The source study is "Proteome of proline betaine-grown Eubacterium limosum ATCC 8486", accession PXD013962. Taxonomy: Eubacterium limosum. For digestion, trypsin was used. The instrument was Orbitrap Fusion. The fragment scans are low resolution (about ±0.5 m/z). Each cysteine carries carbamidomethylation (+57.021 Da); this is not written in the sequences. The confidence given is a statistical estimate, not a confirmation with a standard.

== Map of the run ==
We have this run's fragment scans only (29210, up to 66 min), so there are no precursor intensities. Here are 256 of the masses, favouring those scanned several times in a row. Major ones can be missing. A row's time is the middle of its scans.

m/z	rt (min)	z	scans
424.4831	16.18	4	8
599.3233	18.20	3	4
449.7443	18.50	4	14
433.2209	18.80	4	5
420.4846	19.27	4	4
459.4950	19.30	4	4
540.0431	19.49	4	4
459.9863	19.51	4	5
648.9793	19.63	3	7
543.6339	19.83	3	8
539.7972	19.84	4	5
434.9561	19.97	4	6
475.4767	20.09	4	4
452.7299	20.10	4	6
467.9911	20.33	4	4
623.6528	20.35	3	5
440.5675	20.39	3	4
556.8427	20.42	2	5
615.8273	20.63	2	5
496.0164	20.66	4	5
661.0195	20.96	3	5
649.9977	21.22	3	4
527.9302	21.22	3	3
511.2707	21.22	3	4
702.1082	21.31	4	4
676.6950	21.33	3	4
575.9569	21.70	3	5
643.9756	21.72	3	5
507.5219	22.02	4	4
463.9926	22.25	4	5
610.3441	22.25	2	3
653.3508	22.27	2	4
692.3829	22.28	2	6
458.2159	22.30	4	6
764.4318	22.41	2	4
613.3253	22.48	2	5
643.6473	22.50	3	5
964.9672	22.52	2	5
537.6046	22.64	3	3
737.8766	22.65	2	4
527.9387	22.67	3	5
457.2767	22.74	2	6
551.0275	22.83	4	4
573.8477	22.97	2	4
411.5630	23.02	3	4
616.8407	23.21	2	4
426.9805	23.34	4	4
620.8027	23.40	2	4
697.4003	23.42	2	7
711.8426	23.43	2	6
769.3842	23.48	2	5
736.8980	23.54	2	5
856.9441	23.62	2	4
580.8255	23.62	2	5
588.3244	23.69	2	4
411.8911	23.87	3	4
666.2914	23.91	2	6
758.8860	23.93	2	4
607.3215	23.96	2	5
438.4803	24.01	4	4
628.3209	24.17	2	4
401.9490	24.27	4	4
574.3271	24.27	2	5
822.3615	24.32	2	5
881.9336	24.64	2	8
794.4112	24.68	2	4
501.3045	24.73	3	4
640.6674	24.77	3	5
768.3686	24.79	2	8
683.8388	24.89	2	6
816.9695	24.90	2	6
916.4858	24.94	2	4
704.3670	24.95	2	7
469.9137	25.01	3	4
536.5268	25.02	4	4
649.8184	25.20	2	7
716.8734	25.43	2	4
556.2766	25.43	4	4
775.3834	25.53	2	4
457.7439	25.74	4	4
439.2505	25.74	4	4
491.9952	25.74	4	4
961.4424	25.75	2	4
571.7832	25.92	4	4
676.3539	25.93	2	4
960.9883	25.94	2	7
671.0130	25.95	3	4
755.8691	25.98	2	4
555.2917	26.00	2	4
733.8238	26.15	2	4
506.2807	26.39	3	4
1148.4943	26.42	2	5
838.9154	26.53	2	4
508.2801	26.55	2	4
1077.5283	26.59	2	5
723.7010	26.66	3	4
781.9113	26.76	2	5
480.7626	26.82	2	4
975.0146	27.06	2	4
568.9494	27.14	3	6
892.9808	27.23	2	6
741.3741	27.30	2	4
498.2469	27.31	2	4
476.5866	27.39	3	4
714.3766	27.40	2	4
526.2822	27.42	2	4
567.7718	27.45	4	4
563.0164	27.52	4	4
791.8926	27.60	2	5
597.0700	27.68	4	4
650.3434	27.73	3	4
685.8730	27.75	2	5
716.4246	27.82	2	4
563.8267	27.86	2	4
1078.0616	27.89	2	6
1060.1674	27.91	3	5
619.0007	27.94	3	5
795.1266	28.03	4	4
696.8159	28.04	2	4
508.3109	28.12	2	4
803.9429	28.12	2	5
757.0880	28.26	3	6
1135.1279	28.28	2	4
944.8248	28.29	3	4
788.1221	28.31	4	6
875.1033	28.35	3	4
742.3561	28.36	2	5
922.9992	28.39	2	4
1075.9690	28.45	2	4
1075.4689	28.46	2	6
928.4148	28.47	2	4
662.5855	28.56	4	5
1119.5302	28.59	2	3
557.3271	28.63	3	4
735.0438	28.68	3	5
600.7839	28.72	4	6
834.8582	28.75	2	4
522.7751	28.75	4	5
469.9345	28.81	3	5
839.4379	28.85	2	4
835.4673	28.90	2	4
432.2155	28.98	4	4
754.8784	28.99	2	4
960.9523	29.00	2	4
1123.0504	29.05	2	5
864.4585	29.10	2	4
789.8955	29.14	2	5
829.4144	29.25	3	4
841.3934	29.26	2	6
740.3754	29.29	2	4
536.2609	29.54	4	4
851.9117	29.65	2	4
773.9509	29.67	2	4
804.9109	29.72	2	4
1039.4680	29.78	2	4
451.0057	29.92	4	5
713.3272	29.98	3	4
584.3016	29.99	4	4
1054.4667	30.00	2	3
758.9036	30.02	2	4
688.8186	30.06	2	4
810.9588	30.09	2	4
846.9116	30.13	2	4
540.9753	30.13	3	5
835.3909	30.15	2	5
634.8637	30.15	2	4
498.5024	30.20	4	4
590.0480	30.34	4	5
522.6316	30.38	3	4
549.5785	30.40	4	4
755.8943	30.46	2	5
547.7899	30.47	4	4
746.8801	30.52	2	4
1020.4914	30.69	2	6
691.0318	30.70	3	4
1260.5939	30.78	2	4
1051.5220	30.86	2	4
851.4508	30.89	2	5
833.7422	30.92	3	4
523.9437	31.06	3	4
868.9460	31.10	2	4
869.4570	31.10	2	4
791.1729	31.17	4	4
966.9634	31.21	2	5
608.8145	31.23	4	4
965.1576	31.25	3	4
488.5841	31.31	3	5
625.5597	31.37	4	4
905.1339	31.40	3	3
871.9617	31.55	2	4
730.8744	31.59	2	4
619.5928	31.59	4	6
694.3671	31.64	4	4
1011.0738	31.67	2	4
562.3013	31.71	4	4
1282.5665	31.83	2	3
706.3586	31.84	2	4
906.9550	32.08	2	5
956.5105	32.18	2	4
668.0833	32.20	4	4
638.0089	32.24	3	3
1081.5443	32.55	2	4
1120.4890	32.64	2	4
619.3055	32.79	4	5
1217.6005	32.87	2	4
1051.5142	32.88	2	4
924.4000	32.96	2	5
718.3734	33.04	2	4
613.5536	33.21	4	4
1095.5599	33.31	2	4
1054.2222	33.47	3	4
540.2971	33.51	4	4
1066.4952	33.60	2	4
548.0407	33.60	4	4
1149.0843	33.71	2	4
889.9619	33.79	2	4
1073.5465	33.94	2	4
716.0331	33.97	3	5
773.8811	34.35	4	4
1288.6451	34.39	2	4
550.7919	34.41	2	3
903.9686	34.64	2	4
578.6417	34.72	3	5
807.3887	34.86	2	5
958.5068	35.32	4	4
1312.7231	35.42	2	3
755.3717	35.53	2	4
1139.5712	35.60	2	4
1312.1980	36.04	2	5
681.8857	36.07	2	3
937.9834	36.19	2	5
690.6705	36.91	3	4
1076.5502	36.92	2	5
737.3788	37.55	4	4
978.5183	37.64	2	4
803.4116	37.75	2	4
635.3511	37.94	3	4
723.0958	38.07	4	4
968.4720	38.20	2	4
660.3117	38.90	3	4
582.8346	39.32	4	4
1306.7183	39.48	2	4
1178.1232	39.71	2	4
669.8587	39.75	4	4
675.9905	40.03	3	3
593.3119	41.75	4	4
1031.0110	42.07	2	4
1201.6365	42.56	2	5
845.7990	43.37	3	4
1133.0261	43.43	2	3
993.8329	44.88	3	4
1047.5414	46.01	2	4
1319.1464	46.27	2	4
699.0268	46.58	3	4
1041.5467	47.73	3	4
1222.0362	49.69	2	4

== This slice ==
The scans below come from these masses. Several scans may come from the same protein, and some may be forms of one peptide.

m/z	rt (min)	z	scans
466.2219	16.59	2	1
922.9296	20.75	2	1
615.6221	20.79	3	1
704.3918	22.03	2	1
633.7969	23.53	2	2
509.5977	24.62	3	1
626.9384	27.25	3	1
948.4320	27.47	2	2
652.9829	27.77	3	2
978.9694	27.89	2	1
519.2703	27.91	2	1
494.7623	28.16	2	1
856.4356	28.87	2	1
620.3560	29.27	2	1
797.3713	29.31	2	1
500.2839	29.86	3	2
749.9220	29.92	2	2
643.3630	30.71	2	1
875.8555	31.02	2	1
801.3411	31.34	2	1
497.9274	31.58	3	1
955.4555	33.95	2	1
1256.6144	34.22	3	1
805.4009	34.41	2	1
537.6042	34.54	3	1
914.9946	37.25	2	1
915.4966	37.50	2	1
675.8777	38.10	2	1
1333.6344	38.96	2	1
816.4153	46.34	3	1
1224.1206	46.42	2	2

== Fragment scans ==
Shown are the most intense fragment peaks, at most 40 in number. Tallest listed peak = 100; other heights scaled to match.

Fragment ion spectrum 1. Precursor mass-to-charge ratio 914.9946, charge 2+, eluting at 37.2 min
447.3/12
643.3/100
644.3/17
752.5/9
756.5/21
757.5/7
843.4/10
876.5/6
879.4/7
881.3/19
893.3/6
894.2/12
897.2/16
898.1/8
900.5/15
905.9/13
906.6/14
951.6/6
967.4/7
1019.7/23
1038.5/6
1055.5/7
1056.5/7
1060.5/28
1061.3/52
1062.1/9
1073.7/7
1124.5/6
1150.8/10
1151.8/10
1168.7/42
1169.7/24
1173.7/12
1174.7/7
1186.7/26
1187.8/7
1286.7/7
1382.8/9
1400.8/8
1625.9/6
Rank 1: TTILNLLCGSLPVDQGK
Probability: 0.99
Other possibilities: n/a
What each peak is:
mz,ion
643.3,y(6)
1168.7,b(11)-H2O
1060.5,y(10)
1186.7,b(11)
756.5,y(7)
644.3,y(6) isotope
900.5,y(9)
905.9,prec-H2O^2
447.3,y(4)
1173.7,y(11)
843.4,y(8)
752.5,b(7)-NH3
1382.8,b(13)
1400.8,y(13)
1073.7,b(10)
1056.5,b(10)-NH3
1055.5,b(10)-H2O
1187.8,b(11) isotope
1286.7,y(12)
1174.7,y(11) isotope
1625.9,b(15)

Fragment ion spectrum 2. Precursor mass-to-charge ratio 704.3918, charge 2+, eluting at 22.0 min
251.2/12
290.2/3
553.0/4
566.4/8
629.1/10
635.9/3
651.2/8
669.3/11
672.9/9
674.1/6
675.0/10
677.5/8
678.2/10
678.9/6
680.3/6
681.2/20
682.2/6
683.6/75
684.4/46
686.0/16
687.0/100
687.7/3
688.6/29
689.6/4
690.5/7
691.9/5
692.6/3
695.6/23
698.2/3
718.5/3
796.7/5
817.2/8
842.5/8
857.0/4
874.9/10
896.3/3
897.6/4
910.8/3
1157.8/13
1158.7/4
Rank 1: HLTTLMVTHNLK
Probability: 0.90
Other possibilities: n/a
What each peak is:
mz,ion
695.6,prec-H2O^2
1157.8,y(10)
251.2,b(2)
669.3,a(6)
566.4,b(5)
842.5,y(7)
796.7,b(7)
1158.7,y(10) isotope
897.6,b(8)
635.9,y(11)^2

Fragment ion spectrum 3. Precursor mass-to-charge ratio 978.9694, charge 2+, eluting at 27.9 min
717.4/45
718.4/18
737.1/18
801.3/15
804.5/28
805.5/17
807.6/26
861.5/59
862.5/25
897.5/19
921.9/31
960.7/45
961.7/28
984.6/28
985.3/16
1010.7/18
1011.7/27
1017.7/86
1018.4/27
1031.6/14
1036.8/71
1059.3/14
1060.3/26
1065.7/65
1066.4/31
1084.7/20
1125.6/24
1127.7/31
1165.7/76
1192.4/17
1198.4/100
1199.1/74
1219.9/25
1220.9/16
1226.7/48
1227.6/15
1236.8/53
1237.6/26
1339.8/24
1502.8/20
Rank 1: YYQYLTDLQDQHIEK
Probability: 0.90
Other possibilities: n/a
What each peak is:
mz,ion
1226.7,y(10)
804.5,a(6)
1060.3,b(8)
1339.8,y(11)
1125.6,y(9)
1502.8,y(12)
897.5,y(7)
1010.7,y(8)
1227.6,y(10) isotope

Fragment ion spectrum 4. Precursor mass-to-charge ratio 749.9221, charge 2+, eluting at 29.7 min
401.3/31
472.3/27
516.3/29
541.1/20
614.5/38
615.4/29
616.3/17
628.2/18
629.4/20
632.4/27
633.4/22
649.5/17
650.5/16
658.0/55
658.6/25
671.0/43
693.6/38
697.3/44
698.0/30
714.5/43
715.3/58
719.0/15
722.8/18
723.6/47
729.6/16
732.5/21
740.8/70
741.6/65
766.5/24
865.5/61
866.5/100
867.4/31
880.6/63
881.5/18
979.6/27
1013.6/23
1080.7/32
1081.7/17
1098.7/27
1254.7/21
Rank 1: IASFTVNHIDLLR
Probability: 0.99
Other possibilities: n/a
What each peak is:
mz,ion
740.8,prec-H2O^2
880.6,y(7)
658.0,y(11)^2
693.6,y(12)^2
614.5,y(10)^2
1080.7,y(9)
401.3,y(3)
516.3,y(4)
979.6,y(8)
1098.7,b(10)
766.5,y(6)
541.1,y(9)^2 or b(10)-H2O^2
629.4,y(5)
881.5,y(7) isotope
1081.7,y(9) isotope

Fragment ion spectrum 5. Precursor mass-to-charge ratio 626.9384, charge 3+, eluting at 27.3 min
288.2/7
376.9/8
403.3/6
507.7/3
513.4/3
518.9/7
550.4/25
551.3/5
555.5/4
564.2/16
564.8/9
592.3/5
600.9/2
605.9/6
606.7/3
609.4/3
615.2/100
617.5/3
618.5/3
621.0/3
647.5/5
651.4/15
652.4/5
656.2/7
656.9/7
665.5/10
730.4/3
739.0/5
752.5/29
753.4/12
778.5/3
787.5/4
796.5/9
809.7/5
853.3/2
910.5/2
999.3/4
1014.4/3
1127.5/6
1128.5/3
Rank 1: KDYCGDDCITTFDIR
Probability: 0.99
Other possibilities: n/a
What each peak is:
mz,ion
615.2,b(10)^2
752.5,y(6)
550.4,y(4)
564.2,b(9)^2
651.4,y(5)
753.4,y(6) isotope
665.5,b(11)^2
796.5,b(13)^2
376.9,y(6)^2
288.2,y(2)
605.9,b(10)-H2O^2
403.3,y(3)
1127.5,b(9)
551.3,y(4) isotope
739.0,b(12)^2
652.4,y(5) isotope
1014.4,b(8)
507.7,b(8)^2
513.4,y(8)^2
1128.5,b(9) isotope

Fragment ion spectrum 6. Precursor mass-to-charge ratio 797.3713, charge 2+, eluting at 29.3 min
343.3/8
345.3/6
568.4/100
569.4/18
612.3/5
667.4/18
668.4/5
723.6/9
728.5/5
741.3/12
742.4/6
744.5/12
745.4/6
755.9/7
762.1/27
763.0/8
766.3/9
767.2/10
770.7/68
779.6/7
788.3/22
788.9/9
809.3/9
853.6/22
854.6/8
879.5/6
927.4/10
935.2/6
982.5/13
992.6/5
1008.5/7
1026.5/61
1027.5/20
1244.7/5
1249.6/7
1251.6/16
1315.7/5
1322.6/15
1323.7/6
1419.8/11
Rank 1: FMADFEGEVPGAAPR
Probability: 0.99
Other possibilities: n/a
What each peak is:
mz,ion
568.4,y(6)
1026.5,b(9)
788.3,prec-H2O^2
853.6,y(9)
1027.5,b(9) isotope
667.4,y(7)
569.4,y(6) isotope
1251.6,b(12)
1322.6,b(13)
982.5,y(10)
741.3,b(6)
1419.8,b(14)
927.4,b(8)
854.6,y(9) isotope
343.3,y(3)
1008.5,b(9)-H2O
1323.7,b(13) isotope
742.4,b(6) isotope
612.3,b(5)
1244.7,y(12)
1315.7,y(13)
668.4,y(7) isotope

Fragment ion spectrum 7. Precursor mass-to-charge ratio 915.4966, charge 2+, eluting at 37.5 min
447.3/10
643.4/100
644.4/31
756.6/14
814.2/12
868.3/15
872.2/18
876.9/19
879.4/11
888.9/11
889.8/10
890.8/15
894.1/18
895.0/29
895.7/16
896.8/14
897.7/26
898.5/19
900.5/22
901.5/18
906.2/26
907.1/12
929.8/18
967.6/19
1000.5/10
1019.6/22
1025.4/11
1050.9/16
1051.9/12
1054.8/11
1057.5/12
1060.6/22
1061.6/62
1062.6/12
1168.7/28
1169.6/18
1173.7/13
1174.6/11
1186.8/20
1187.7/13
Rank 1: TTILNLLCGSLPVDQGK at M+1
Probability: 0.90
Other possibilities: n/a
What each peak is:
mz,ion
643.4,y(6)
644.4,y(6) isotope
1168.7,b(11)-H2O
906.2,prec-H2O^2
1060.6,y(10)
900.5,y(9)
1186.8,b(11)
1169.6,b(11)-H2O isotope
929.8,b(8)
756.6,y(7)
1187.7,b(11) isotope
1173.7,y(11)
814.2,y(15)^2
1174.6,y(11) isotope
447.3,y(4)

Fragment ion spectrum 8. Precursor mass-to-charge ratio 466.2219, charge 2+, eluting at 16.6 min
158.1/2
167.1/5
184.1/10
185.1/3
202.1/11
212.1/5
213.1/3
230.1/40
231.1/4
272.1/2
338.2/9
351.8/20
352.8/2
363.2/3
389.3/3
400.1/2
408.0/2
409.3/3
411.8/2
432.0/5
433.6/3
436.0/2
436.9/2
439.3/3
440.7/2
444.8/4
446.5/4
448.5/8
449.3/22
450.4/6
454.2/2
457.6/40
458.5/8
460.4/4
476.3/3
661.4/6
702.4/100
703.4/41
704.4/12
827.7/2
Rank 1: NDPELSEK
Probability: 0.98
Other possibilities: n/a
What each peak is:
mz,ion
702.4,y(6)
703.4,y(6) isotope
230.1,b(2)
457.6,prec-H2O^2
351.8,y(6)^2
202.1,a(2)
212.1,b(2)-H2O
363.2,y(3)
409.3,y(7)^2
439.3,b(4)-NH3
476.3,y(4)

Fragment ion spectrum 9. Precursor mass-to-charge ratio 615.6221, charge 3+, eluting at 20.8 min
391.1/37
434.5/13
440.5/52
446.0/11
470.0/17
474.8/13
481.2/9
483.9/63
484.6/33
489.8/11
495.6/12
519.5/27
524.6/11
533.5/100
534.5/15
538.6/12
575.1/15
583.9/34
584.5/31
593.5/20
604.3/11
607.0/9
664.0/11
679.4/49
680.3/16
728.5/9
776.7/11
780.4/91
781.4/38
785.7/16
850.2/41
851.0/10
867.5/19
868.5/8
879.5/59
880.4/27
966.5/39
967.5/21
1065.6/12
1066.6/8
Rank 1: ITHEPTGMVVTCQDEK
Probability: 0.99
Other possibilities: n/a
What each peak is:
mz,ion
533.5,b(10)^2
780.4,y(6)
483.9,b(9)^2
879.5,y(7)
440.5,y(7)^2
679.4,b(6) or y(5)
850.2,b(15)^2
966.5,b(9)
781.4,y(6) isotope
391.1,y(3) or y(6)^2
583.9,y(10)^2 or b(11)^2
880.4,y(7) isotope
967.5,b(9) isotope
867.5,b(8)
785.7,b(14)^2
575.1,b(11)-H2O^2 or y(10)-H2O^2
434.5,b(8)^2
474.8,b(9)-H2O^2
1065.6,b(10)
524.6,b(10)-H2O^2
664.0,b(12)^2
489.8,y(8)^2
481.2,b(4)
1066.6,b(10) isotope
868.5,b(8) isotope

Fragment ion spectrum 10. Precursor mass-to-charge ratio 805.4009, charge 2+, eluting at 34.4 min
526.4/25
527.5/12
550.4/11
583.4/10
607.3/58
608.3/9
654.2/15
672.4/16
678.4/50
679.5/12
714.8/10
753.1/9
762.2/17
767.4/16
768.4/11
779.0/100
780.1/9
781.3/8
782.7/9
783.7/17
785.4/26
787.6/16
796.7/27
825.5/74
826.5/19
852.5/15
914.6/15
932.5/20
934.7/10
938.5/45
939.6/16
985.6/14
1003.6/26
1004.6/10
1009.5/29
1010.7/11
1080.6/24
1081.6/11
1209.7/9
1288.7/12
Rank 1: AGAGGSEAALFAGDLFR
Probability: 0.99
Other possibilities: n/a
What each peak is:
mz,ion
825.5,y(7)
607.3,y(5)
678.4,y(6)
938.5,y(8)
1009.5,y(9)
796.7,prec-H2O^2
1003.6,b(12)
785.4,b(10)
1080.6,y(10)
932.5,b(11)
826.5,y(7) isotope
939.6,y(8) isotope
767.4,b(10)-H2O
672.4,b(9)
679.5,y(6) isotope
1288.7,b(15)
1010.7,y(9) isotope
1081.6,y(10) isotope
550.4,y(4)
768.4,b(10)-H2O isotope
1004.6,b(12) isotope
583.4,b(8)-H2O
1209.7,y(11)
608.3,y(5) isotope

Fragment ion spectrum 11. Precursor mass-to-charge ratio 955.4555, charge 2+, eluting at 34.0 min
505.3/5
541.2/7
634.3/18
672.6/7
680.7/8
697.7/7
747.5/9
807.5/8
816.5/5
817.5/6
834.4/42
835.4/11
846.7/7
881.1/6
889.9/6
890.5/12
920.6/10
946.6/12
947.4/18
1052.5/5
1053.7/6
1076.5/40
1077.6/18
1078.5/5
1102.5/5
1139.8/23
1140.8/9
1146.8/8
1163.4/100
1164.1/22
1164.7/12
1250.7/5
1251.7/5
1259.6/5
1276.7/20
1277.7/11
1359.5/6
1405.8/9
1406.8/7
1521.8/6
Rank 1: DLTDKFNEISIEDGNSL
Probability: 0.99
Other possibilities: n/a
What each peak is:
mz,ion
834.4,y(8) or b(7)
1076.5,y(10)
1276.7,b(11)
634.3,y(6)
1077.6,y(10) isotope
947.4,y(9)
946.6,prec-H2O^2
1277.7,b(11) isotope
1405.8,b(12)
747.5,y(7)
1406.8,b(12) isotope
505.3,y(5)
1259.6,b(11)-NH3

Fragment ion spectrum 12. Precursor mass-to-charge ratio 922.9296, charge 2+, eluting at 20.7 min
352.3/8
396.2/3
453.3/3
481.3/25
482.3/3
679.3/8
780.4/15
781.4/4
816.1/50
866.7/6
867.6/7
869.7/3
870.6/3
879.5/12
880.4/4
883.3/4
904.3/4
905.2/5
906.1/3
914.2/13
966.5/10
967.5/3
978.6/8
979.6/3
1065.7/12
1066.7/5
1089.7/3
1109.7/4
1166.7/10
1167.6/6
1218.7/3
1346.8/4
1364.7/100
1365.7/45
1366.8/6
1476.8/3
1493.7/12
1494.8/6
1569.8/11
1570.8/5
Same neutral mass as scan 9, in a different charge state and at about the same time. Recurring here: scan 9's b(4), b(8), b(9), b(10), y(6) and y(7).
Rank 1: ITHEPTGMVVTCQDEK
Probability: 0.99
Other possibilities: n/a
What each peak is:
mz,ion
1364.7,y(12)
816.1,y(14)^2
1365.7,y(12) isotope
481.3,b(4)
780.4,y(6)
914.2,prec-H2O^2
1493.7,y(13)
1065.7,b(10)
879.5,y(7)
1569.8,b(14)
1166.7,b(11) or y(10)
966.5,b(9)
978.6,y(8)
679.3,y(5)
352.3,b(3)
867.6,b(8)
1494.8,y(13) isotope
866.7,y(15)^2
1066.7,b(10) isotope
1570.8,b(14) isotope
781.4,y(6) isotope
880.4,y(7) isotope
1109.7,y(9)
1346.8,y(12)-H2O
453.3,a(4)
482.3,b(4) isotope
979.6,y(8) isotope
1476.8,y(13)-NH3
967.5,b(9) isotope

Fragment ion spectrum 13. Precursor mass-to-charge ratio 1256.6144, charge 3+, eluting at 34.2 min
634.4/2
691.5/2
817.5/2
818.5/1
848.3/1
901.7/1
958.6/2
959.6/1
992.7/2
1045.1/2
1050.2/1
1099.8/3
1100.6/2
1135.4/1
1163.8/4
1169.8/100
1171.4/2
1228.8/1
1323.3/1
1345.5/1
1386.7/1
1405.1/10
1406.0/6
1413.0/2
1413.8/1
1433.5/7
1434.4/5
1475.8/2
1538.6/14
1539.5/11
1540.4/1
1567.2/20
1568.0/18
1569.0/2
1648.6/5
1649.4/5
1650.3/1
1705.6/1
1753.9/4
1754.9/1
Rank 1: FLPLYGPLGPGAQSVAVDSSDKDEN(deam)FEDGVVQTTGR at M+1
Probability: 0.85
Other possibilities: FLPLYGPLGPGAQSVAVDSSDKDENFEDGVVQ(deam)TTGR at M+1, probability 0.05
What each peak is for the leading candidate:
mz,ion
1169.8,y(34)^3
1567.2,y(31)^2
1538.6,y(30)^2
1405.1,y(27)^2
1753.9,y(34)^2
817.5,y(8)
958.6,b(9)
1475.8,b(28)^2
691.5,b(6)
634.4,b(5)
818.5,y(8) isotope
959.6,b(9) isotope
901.7,b(8)

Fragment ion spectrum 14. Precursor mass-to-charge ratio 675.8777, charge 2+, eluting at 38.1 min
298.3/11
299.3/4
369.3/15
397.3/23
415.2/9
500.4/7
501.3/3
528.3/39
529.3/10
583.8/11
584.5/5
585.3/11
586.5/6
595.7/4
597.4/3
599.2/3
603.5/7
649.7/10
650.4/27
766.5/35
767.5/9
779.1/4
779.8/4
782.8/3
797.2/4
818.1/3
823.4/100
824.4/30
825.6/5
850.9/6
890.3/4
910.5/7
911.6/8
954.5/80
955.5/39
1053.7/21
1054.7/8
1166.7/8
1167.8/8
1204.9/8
Rank 1: LALVMGPDLFFK
Probability: 0.99
Other possibilities: n/a
What each peak is:
mz,ion
823.4,y(7)
954.5,y(8)
528.3,b(5)
955.5,y(8) isotope
766.5,y(6)
824.4,y(7) isotope
397.3,b(4)
1053.7,y(9)
369.3,a(4)
585.3,b(6)
583.8,y(10)^2
298.3,b(3)
529.3,b(5) isotope
767.5,y(6) isotope
1166.7,y(10)
1054.7,y(9) isotope
500.4,a(5)
910.5,b(9)

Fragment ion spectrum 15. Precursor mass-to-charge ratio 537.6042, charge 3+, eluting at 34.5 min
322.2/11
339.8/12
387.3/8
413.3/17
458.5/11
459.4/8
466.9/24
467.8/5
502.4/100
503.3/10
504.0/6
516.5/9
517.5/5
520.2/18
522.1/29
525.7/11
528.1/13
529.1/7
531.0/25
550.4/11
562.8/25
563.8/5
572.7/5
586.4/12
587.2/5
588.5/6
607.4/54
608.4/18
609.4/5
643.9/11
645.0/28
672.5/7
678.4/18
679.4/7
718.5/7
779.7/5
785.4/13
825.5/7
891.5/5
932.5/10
Rank 1: AGAGGSEAALFAGDLFR at M+1
Probability: 0.90
Other possibilities: n/a
What each peak is:
mz,ion
502.4,b(12)^2
607.4,y(5)
645.0,b(15)^2
531.0,b(13)^2
466.9,b(11)^2
678.4,y(6)
608.4,y(5) isotope
413.3,y(7)^2
785.4,b(10)
339.8,y(6)^2
322.2,y(2)
550.4,y(4)
932.5,b(11)
718.5,b(16)^2
672.5,b(9)
825.5,y(7)
679.4,y(6) isotope
588.5,b(14)^2

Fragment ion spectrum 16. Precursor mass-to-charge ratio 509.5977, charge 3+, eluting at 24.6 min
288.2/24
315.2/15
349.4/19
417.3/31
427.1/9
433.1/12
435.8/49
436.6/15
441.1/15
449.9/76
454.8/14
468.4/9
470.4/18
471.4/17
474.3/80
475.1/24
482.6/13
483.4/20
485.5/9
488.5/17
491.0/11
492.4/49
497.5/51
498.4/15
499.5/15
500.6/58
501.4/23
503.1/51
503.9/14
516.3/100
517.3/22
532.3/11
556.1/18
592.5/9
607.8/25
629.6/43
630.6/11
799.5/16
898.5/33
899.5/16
Rank 1: DPNDDKNVIVEIR
Probability: 0.99
Other possibilities: n/a
What each peak is:
mz,ion
516.3,y(4)
449.9,b(8)^2
497.5,b(9)-H2O^2
629.6,y(5)
898.5,b(8)
417.3,y(3)
288.2,y(2)
517.3,y(4) isotope
556.1,b(10)^2
899.5,b(8) isotope
799.5,b(7)
630.6,y(5) isotope

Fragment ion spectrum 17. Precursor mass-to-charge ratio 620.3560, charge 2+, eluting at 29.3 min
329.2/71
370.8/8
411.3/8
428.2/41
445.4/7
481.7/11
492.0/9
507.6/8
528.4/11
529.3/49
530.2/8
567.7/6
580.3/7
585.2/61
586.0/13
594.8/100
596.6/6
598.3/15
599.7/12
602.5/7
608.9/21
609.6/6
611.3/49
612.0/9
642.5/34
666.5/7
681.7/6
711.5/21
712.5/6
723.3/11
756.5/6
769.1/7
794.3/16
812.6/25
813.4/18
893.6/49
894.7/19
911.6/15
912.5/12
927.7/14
Rank 1: ALGADGLLTVPGR
Probability: 0.99
Other possibilities: n/a
What each peak is:
mz,ion
329.2,y(3)
585.2,y(12)^2
529.3,y(5)
893.6,b(10)-H2O
611.3,prec-H2O^2
428.2,b(5) or y(4)
642.5,y(6)
812.6,y(8) or b(9)
711.5,b(8)
894.7,b(10)-H2O isotope
598.3,b(7)
911.6,b(10)
927.7,y(9)
528.4,y(11)^2
530.2,y(5) isotope
580.3,b(7)-H2O
712.5,b(8) isotope

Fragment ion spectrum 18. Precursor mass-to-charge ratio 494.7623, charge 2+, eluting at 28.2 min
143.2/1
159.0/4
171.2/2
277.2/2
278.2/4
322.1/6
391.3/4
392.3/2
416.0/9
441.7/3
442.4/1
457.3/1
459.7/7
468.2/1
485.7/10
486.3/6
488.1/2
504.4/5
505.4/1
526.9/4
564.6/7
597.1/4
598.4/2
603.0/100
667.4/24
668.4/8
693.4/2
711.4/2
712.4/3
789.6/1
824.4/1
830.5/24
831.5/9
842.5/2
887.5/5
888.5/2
Rank 1: TGYYLLMK
Probability: 0.99
Other possibilities: n/a
What each peak is:
mz,ion
667.4,y(5)
830.5,y(6)
485.7,prec-H2O^2
831.5,y(6) isotope
416.0,y(6)^2
668.4,y(5) isotope
322.1,b(3)
504.4,y(4)
887.5,y(7)
159.0,b(2)
278.2,y(2)
391.3,y(3)
842.5,b(7)
711.4,b(6)
598.4,b(5)
888.5,y(7) isotope
693.4,b(6)-H2O
824.4,b(7)-H2O
505.4,y(4) isotope

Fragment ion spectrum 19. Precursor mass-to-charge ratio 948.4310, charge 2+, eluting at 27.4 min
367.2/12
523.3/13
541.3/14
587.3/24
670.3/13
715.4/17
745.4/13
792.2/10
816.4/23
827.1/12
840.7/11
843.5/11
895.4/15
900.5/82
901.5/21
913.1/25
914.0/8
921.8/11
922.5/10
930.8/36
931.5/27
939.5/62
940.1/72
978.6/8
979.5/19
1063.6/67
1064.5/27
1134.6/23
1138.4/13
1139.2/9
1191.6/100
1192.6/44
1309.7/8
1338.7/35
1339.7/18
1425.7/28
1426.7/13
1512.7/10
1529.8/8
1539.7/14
Rank 1: QDLNSFGAYGQQGYGYK
Probability: 0.99
Other possibilities: n/a
What each peak is:
mz,ion
1191.6,y(11)
900.5,y(8)
1063.6,y(9)
939.5,prec-H2O^2
1192.6,y(11) isotope
1338.7,y(12)
1425.7,y(13)
1064.5,y(9) isotope
587.3,y(5)
1134.6,y(10)
816.4,b(8)-NH3
901.5,y(8) isotope
979.5,b(9)-NH3
1339.7,y(12) isotope
715.4,y(6)
541.3,b(5)-NH3
1539.7,y(14)
745.4,b(7)-NH3
1426.7,y(13) isotope
827.1,y(15)^2
367.2,y(3)
843.5,y(7)
1512.7,b(14)-NH3
1529.8,b(14)
1309.7,b(12)

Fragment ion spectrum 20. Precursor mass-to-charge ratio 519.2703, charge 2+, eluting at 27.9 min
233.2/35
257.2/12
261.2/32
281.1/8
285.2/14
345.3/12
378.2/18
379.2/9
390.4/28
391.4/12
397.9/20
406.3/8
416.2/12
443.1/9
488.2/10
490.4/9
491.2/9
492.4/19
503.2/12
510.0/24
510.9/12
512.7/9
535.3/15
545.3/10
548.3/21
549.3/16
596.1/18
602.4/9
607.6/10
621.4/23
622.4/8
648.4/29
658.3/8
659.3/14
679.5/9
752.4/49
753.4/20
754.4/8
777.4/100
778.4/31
Rank 1: LFEIEMQK
Probability: 0.99
Other possibilities: n/a
What each peak is:
mz,ion
777.4,y(6)
233.2,a(2)
261.2,b(2)
778.4,y(6) isotope
648.4,y(5)
535.3,y(4)
503.2,b(4)
257.2,y(2)-H2O
406.3,y(3)

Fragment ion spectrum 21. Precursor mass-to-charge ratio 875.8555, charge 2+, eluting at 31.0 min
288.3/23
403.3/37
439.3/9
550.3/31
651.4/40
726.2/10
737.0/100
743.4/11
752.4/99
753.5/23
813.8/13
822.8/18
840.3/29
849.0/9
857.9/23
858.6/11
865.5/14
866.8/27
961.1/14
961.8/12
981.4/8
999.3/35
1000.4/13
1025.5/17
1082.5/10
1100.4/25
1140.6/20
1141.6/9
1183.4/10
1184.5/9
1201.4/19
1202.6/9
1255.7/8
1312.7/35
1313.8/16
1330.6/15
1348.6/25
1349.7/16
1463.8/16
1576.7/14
Against scan 5, the neutral mass is about 128.10 Da lighter. Shared peaks include that scan's y(2), y(3), y(4), y(5) and y(6). Moved by the same mass: that scan's b(9) to 999.3 (b(8) here).
Rank 1: DYCGDDCITTFDIR
Probability: 0.99
Other possibilities: n/a
What each peak is:
mz,ion
737.0,y(12)^2
752.4,y(6)
651.4,y(5)
403.3,y(3)
999.3,b(8)
1312.7,y(11)
550.3,y(4)
866.8,prec-H2O^2
1100.4,b(9)
1348.6,b(11)
288.3,y(2)
753.5,y(6) isotope
1140.6,y(9)
1201.4,b(10)
1025.5,y(8)
1349.7,b(11) isotope
1313.8,y(11) isotope
1576.7,b(13)
865.5,y(7)
1000.4,b(8) isotope
726.2,b(6)
1183.4,b(10)-H2O
439.3,b(3)
1202.6,b(10) isotope
1141.6,y(9) isotope
981.4,b(8)-H2O
1255.7,y(10)

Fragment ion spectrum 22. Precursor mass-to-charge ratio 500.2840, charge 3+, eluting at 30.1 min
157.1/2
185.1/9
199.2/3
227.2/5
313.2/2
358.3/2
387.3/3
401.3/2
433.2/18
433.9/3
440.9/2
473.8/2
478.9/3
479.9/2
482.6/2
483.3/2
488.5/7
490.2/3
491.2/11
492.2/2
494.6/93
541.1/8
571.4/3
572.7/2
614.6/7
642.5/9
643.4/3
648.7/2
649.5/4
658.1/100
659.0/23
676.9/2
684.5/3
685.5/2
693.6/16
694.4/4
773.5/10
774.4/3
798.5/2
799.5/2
The same neutral mass as scan 4, in a different charge state and at about the same time. The peaks in common include that scan's y(10)^2, y(11)^2 and y(12)^2.
Rank 1: IASFTVNHIDLLR
Probability: 0.99
Other possibilities: n/a
What each peak is:
mz,ion
658.1,y(11)^2
494.6,prec-H2O^3
693.6,y(12)^2
185.1,b(2)
541.1,y(9)^2 or b(10)-H2O^2
614.6,y(10)^2
684.5,y(12)-H2O^2
490.2,y(8)^2
440.9,y(7)^2

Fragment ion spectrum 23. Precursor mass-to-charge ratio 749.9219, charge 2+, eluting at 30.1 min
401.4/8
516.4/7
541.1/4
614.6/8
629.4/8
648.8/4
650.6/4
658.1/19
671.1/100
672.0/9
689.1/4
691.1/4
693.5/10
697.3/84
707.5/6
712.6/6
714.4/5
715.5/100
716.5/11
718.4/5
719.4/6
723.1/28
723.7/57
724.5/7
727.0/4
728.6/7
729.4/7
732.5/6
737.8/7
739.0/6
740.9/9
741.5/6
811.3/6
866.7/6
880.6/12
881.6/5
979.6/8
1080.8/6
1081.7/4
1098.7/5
Same precursor as scan 4 and at about the same time. Shared peaks include that scan's y(4), y(5), y(7), y(8), y(9), y(10)^2, y(11)^2 and y(12)^2.
Rank 1: IASFTVNHIDLLR
Probability: 0.99
Other possibilities: n/a
What each peak is:
mz,ion
715.5,b(7)-H2O
658.1,y(11)^2
880.6,y(7)
693.5,y(12)^2
740.9,prec-H2O^2
979.6,y(8)
614.6,y(10)^2
629.4,y(5)
516.4,y(4)
1080.8,y(9)
881.6,y(7) isotope
1098.7,b(10)

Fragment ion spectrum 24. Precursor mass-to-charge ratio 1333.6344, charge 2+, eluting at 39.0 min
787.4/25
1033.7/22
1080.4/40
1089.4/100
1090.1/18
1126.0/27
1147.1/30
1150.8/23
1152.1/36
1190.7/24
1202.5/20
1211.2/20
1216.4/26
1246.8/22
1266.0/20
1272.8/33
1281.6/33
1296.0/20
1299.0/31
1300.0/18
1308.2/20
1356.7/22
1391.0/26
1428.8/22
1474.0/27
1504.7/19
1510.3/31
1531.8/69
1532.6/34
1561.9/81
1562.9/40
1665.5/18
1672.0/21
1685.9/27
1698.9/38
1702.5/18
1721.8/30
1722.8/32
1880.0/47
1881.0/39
Rank 1: VFQDPSLGTCPSMTILENMALADR
Probability: 0.90
Other possibilities: n/a
What each peak is:
mz,ion
1089.4,y(20)^2
1561.9,y(14)
1880.0,y(17)
1562.9,y(14) isotope
1881.0,y(17) isotope
1722.8,y(15) isotope
1721.8,y(15)
787.4,b(7)
1246.8,y(11)
1202.5,b(11)
1504.7,b(14)-NH3

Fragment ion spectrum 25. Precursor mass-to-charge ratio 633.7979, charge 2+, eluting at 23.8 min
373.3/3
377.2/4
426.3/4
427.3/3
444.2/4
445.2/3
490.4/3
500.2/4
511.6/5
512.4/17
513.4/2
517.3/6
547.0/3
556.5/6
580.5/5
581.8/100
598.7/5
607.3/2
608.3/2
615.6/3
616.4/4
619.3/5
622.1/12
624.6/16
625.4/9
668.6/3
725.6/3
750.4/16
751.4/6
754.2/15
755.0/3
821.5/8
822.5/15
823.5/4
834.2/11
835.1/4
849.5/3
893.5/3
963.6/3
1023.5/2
Rank 1: SSENVMELTEK
Probability: 0.99
Other possibilities: n/a
What each peak is:
mz,ion
624.6,prec-H2O^2
750.4,y(6)
517.3,b(5)
751.4,y(6) isotope
619.3,y(5)
377.2,y(3)
500.2,b(5)-NH3
490.4,y(4)
849.5,y(7)

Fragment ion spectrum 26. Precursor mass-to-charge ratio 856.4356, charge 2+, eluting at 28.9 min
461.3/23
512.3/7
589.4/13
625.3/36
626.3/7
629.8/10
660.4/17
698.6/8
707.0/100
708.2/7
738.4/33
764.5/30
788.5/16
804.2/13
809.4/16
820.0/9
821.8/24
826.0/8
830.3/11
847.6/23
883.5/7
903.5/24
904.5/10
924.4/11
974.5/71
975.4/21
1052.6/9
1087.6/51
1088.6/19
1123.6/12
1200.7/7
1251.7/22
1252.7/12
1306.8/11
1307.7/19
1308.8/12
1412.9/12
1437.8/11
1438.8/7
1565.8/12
Rank 1: IADPDIIADQAQWQK
Probability: 0.99
Other possibilities: n/a
What each peak is:
mz,ion
707.0,y(12)^2
974.5,y(8)
1087.6,y(9)
625.3,b(6)
738.4,b(7)
764.5,y(13)^2
903.5,y(7)
461.3,y(3)
847.6,prec-H2O^2
1251.7,b(12)
975.4,y(8) isotope
1088.6,y(9) isotope
660.4,y(5)
788.5,y(6)
809.4,b(8)
589.4,y(4)
1123.6,b(11)
1412.9,y(12)
1252.7,b(12) isotope
1565.8,b(14)
1437.8,b(13)
924.4,b(9)
904.5,y(7) isotope
1052.6,b(10)
1200.7,y(10)
512.3,b(5)
1438.8,b(13) isotope
626.3,b(6) isotope

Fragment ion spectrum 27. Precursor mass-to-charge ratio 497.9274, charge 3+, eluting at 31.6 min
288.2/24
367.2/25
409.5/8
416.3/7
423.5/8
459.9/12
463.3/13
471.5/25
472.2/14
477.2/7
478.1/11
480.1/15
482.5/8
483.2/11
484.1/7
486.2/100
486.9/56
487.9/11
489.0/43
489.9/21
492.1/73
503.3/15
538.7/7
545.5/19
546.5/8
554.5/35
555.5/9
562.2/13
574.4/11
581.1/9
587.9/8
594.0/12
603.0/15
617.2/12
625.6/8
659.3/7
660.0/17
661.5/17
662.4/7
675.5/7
Rank 1: ELAAMMGLTASQIR
Probability: 0.99
Other possibilities: n/a
What each peak is:
mz,ion
486.2,b(10)-H2O^2 or y(4)-NH3
492.1,prec-H2O^3
489.0,y(9)^2
554.5,y(10)^2
367.2,b(4)-H2O
288.2,y(2)
503.3,y(4)
603.0,b(12)^2
459.9,b(9)^2
594.0,b(12)-H2O^2
574.4,y(5)
423.5,y(8)^2
625.6,y(12)^2
675.5,y(6)
538.7,b(11)^2
659.3,b(13)^2
416.3,y(3)

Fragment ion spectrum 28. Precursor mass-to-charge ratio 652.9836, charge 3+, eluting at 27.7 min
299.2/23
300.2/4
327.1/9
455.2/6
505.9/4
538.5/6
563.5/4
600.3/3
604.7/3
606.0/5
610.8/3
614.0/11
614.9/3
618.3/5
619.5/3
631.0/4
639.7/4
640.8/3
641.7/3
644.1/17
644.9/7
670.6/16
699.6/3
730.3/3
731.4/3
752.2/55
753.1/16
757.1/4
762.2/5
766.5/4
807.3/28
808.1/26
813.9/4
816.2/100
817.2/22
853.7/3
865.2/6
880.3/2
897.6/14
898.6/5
Rank 1: YYQYLTDLQDQHIEK
Probability: 0.99
Other possibilities: n/a
What each peak is:
mz,ion
816.2,y(13)^2
752.2,y(12)^2
807.3,y(13)-H2O^2 or y(13)-NH3^2
299.2,a(2)
670.6,y(11)^2
897.6,y(14)^2 or y(7)
614.0,y(10)^2
327.1,b(2)
455.2,b(3)
618.3,b(4)
505.9,y(8)^2
563.5,y(9)^2
731.4,b(5)
619.5,b(4) isotope
600.3,b(4)-H2O

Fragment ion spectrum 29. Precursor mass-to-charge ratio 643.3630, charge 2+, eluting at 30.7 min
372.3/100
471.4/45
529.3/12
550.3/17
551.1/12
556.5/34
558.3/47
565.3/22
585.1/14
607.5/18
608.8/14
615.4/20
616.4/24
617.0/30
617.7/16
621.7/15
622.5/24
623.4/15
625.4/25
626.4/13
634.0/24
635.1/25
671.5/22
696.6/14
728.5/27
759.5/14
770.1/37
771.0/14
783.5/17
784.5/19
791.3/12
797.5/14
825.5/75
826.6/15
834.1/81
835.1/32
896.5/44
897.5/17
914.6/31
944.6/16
Rank 1: IDICILSVPQK
Probability: 0.99
Other possibilities: n/a
What each peak is:
mz,ion
372.3,y(3)
558.3,y(5)
471.4,y(4)
896.5,b(8)-H2O
914.6,b(8)
728.5,b(6)
671.5,y(6)
615.4,b(5)
784.5,y(7)
897.5,b(8)-H2O isotope
944.6,y(8)
797.5,b(7)-H2O

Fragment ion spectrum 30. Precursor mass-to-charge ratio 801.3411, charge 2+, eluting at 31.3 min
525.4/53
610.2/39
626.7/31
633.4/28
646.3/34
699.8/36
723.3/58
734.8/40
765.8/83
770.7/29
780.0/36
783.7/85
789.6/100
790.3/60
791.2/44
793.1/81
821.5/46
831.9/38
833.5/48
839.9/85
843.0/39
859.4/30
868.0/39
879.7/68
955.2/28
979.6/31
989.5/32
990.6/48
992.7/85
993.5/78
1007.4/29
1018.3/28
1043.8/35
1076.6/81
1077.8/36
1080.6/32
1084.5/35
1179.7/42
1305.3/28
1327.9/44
Rank 1: DCGNYLDMNLGMAK
Probability: 0.60
Other possibilities: n/a
What each peak is:
mz,ion
992.7,y(9)
879.7,y(8)
723.3,b(6)
610.2,b(5)
633.4,y(6)

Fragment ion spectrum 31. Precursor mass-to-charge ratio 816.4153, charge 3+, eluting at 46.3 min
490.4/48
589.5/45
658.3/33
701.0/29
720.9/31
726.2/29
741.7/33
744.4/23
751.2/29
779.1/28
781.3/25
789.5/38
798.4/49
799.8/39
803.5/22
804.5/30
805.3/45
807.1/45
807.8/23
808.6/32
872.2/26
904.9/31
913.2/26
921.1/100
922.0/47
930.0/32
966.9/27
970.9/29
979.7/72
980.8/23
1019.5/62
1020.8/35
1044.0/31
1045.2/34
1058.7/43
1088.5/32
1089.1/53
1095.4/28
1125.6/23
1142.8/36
Rank 1: EAAPFGDALWEQIDTTIVETLK
Probability: 0.90
Other possibilities: n/a
What each peak is:
mz,ion
979.7,b(18)^2
1019.5,y(9)
490.4,y(4)
589.5,y(5)
1058.7,b(10)
658.3,b(12)^2
930.0,b(17)^2
1088.5,y(19)^2
1044.0,b(19)^2
966.9,y(17)^2
803.5,y(7)

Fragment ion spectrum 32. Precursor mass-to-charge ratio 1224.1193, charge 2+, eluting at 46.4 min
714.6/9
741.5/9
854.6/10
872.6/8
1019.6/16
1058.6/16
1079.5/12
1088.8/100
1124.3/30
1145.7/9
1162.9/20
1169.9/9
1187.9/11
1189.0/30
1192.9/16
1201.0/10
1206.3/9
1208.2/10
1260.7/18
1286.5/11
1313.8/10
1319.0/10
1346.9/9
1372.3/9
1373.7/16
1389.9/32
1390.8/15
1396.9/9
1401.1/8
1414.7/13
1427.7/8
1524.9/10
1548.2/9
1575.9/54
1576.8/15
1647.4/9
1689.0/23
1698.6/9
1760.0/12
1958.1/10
The same neutral mass as scan 31, in a different charge state and at about the same time. Shared peaks include scan 31's b(10), y(9) and y(19)^2.
Rank 1: EAAPFGDALWEQIDTTIVETLK
Probability: 0.90
Other possibilities: n/a
What each peak is:
mz,ion
1088.8,y(19)^2
1575.9,y(13)
1389.9,y(12)
1124.3,y(20)^2
1689.0,y(14)
1260.7,y(11)
1058.6,b(10)
1019.6,y(9)
1390.8,y(12) isotope
1576.8,y(13) isotope
1760.0,y(15)
854.6,b(9)-H2O
1958.1,b(18)
741.5,b(8)-H2O
872.6,b(9)

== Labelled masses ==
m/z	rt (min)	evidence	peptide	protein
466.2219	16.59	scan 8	NDPELSEK	S-ribosylhomocysteine lyase (A0AAC9QUF3)
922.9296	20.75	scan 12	ITHEPTGMVVTCQDEK	prfA
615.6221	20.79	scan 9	ITHEPTGMVVTCQDEK	prfA
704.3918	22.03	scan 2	HLTTLMVTHNLK	ATP-binding cassette domain-containing protein (A0ABT5UNF9)
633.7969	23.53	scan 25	SSENVMELTEK	ATP-binding cassette domain-containing protein (A0ABT5UNF9)
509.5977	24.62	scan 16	DPNDDKNVIVEIR	prfA
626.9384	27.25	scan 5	KDYCGDDCITTFDIR	S-ribosylhomocysteine lyase (A0AAC9QUF3)
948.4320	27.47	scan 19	QDLNSFGAYGQQGYGYK	rex
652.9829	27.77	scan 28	YYQYLTDLQDQHIEK	rex
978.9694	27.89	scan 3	YYQYLTDLQDQHIEK	rex
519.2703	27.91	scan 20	LFEIEMQK	prfA
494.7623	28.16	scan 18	TGYYLLMK	S-ribosylhomocysteine lyase (A0AAC9QUF3)
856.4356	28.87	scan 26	IADPDIIADQAQWQK	prfA
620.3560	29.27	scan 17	ALGADGLLTVPGR	Type 1 encapsulin shell protein (A0AAC9W2G4)
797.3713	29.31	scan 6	FMADFEGEVPGAAPR	S-ribosylhomocysteine lyase (A0AAC9QUF3)
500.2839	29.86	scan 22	IASFTVNHIDLLR	S-ribosylhomocysteine lyase (A0AAC9QUF3)
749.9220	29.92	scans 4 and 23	IASFTVNHIDLLR	S-ribosylhomocysteine lyase (A0AAC9QUF3)
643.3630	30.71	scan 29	IDICILSVPQK	rex
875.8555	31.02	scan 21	DYCGDDCITTFDIR	S-ribosylhomocysteine lyase (A0AAC9QUF3)
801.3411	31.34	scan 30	DCGNYLDMNLGMAK (uncertain)	S-ribosylhomocysteine lyase (A0AAC9QUF3), if the peptide is right
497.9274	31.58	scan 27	ELAAMMGLTASQIR	rex
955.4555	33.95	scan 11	DLTDKFNEISIEDGNSL	ATP-binding cassette domain-containing protein (A0ABT5UNF9)
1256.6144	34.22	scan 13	FLPLYGPLGPGAQSVAVDSSDKDEN(deam)FEDGVVQTTGR at M+1	Type 1 encapsulin shell protein (A0AAC9W2G4)
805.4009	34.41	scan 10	AGAGGSEAALFAGDLFR	prfA
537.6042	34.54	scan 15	AGAGGSEAALFAGDLFR at M+1	prfA
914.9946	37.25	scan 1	TTILNLLCGSLPVDQGK	ATP-binding cassette domain-containing protein (A0ABT5UNF9)
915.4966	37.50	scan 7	TTILNLLCGSLPVDQGK at M+1	ATP-binding cassette domain-containing protein (A0ABT5UNF9)
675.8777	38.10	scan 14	LALVMGPDLFFK	Type 1 encapsulin shell protein (A0AAC9W2G4)
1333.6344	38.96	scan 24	VFQDPSLGTCPSMTILENMALADR	ATP-binding cassette domain-containing protein (A0ABT5UNF9)
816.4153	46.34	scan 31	EAAPFGDALWEQIDTTIVETLK	Type 1 encapsulin shell protein (A0AAC9W2G4)
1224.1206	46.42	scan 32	EAAPFGDALWEQIDTTIVETLK	Type 1 encapsulin shell protein (A0AAC9W2G4)

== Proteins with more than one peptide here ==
- Scans 1, 2, 7, 11, 24 and 25: 5 peptides of ATP-binding cassette domain-containing protein (PTZ04_09440, A0ABT5UNF9). These scans cover residues 52-68, 91-114, 189-199, 205-216 and 249-265 of its 265 residues.
- Scans 3, 19, 27, 28 and 29: 4 peptides of Redox-sensing transcriptional repressor Rex (rex, A0AAC9W365). These scans cover residues 19-33, 38-68 and 148-158 of its 214 residues.
- Scans 4, 5, 6, 8, 18, 21, 22 and 23: 6 peptides of S-ribosylhomocysteine lyase (B2M23_09800, A0AAC9QUF3). These scans cover residues 4-16, 23-37, 65-72, 83-90 and 108-122 of its 159 residues. Scan 30 may belong here too.
- Scans 9, 10, 12, 15, 16, 20 and 26: 5 peptides of Peptide chain release factor 1 (prfA, A0AAC9QTY3). These scans cover residues 19-33, 104-133, 245-260 and 277-284 of its 357 residues.
- Scans 13, 14, 17, 31 and 32: 4 peptides of Type 1 encapsulin shell protein (B2M23_04905, A0AAC9W2G4). These scans cover residues 7-28, 36-71, 126-138 and 172-183 of its 269 residues.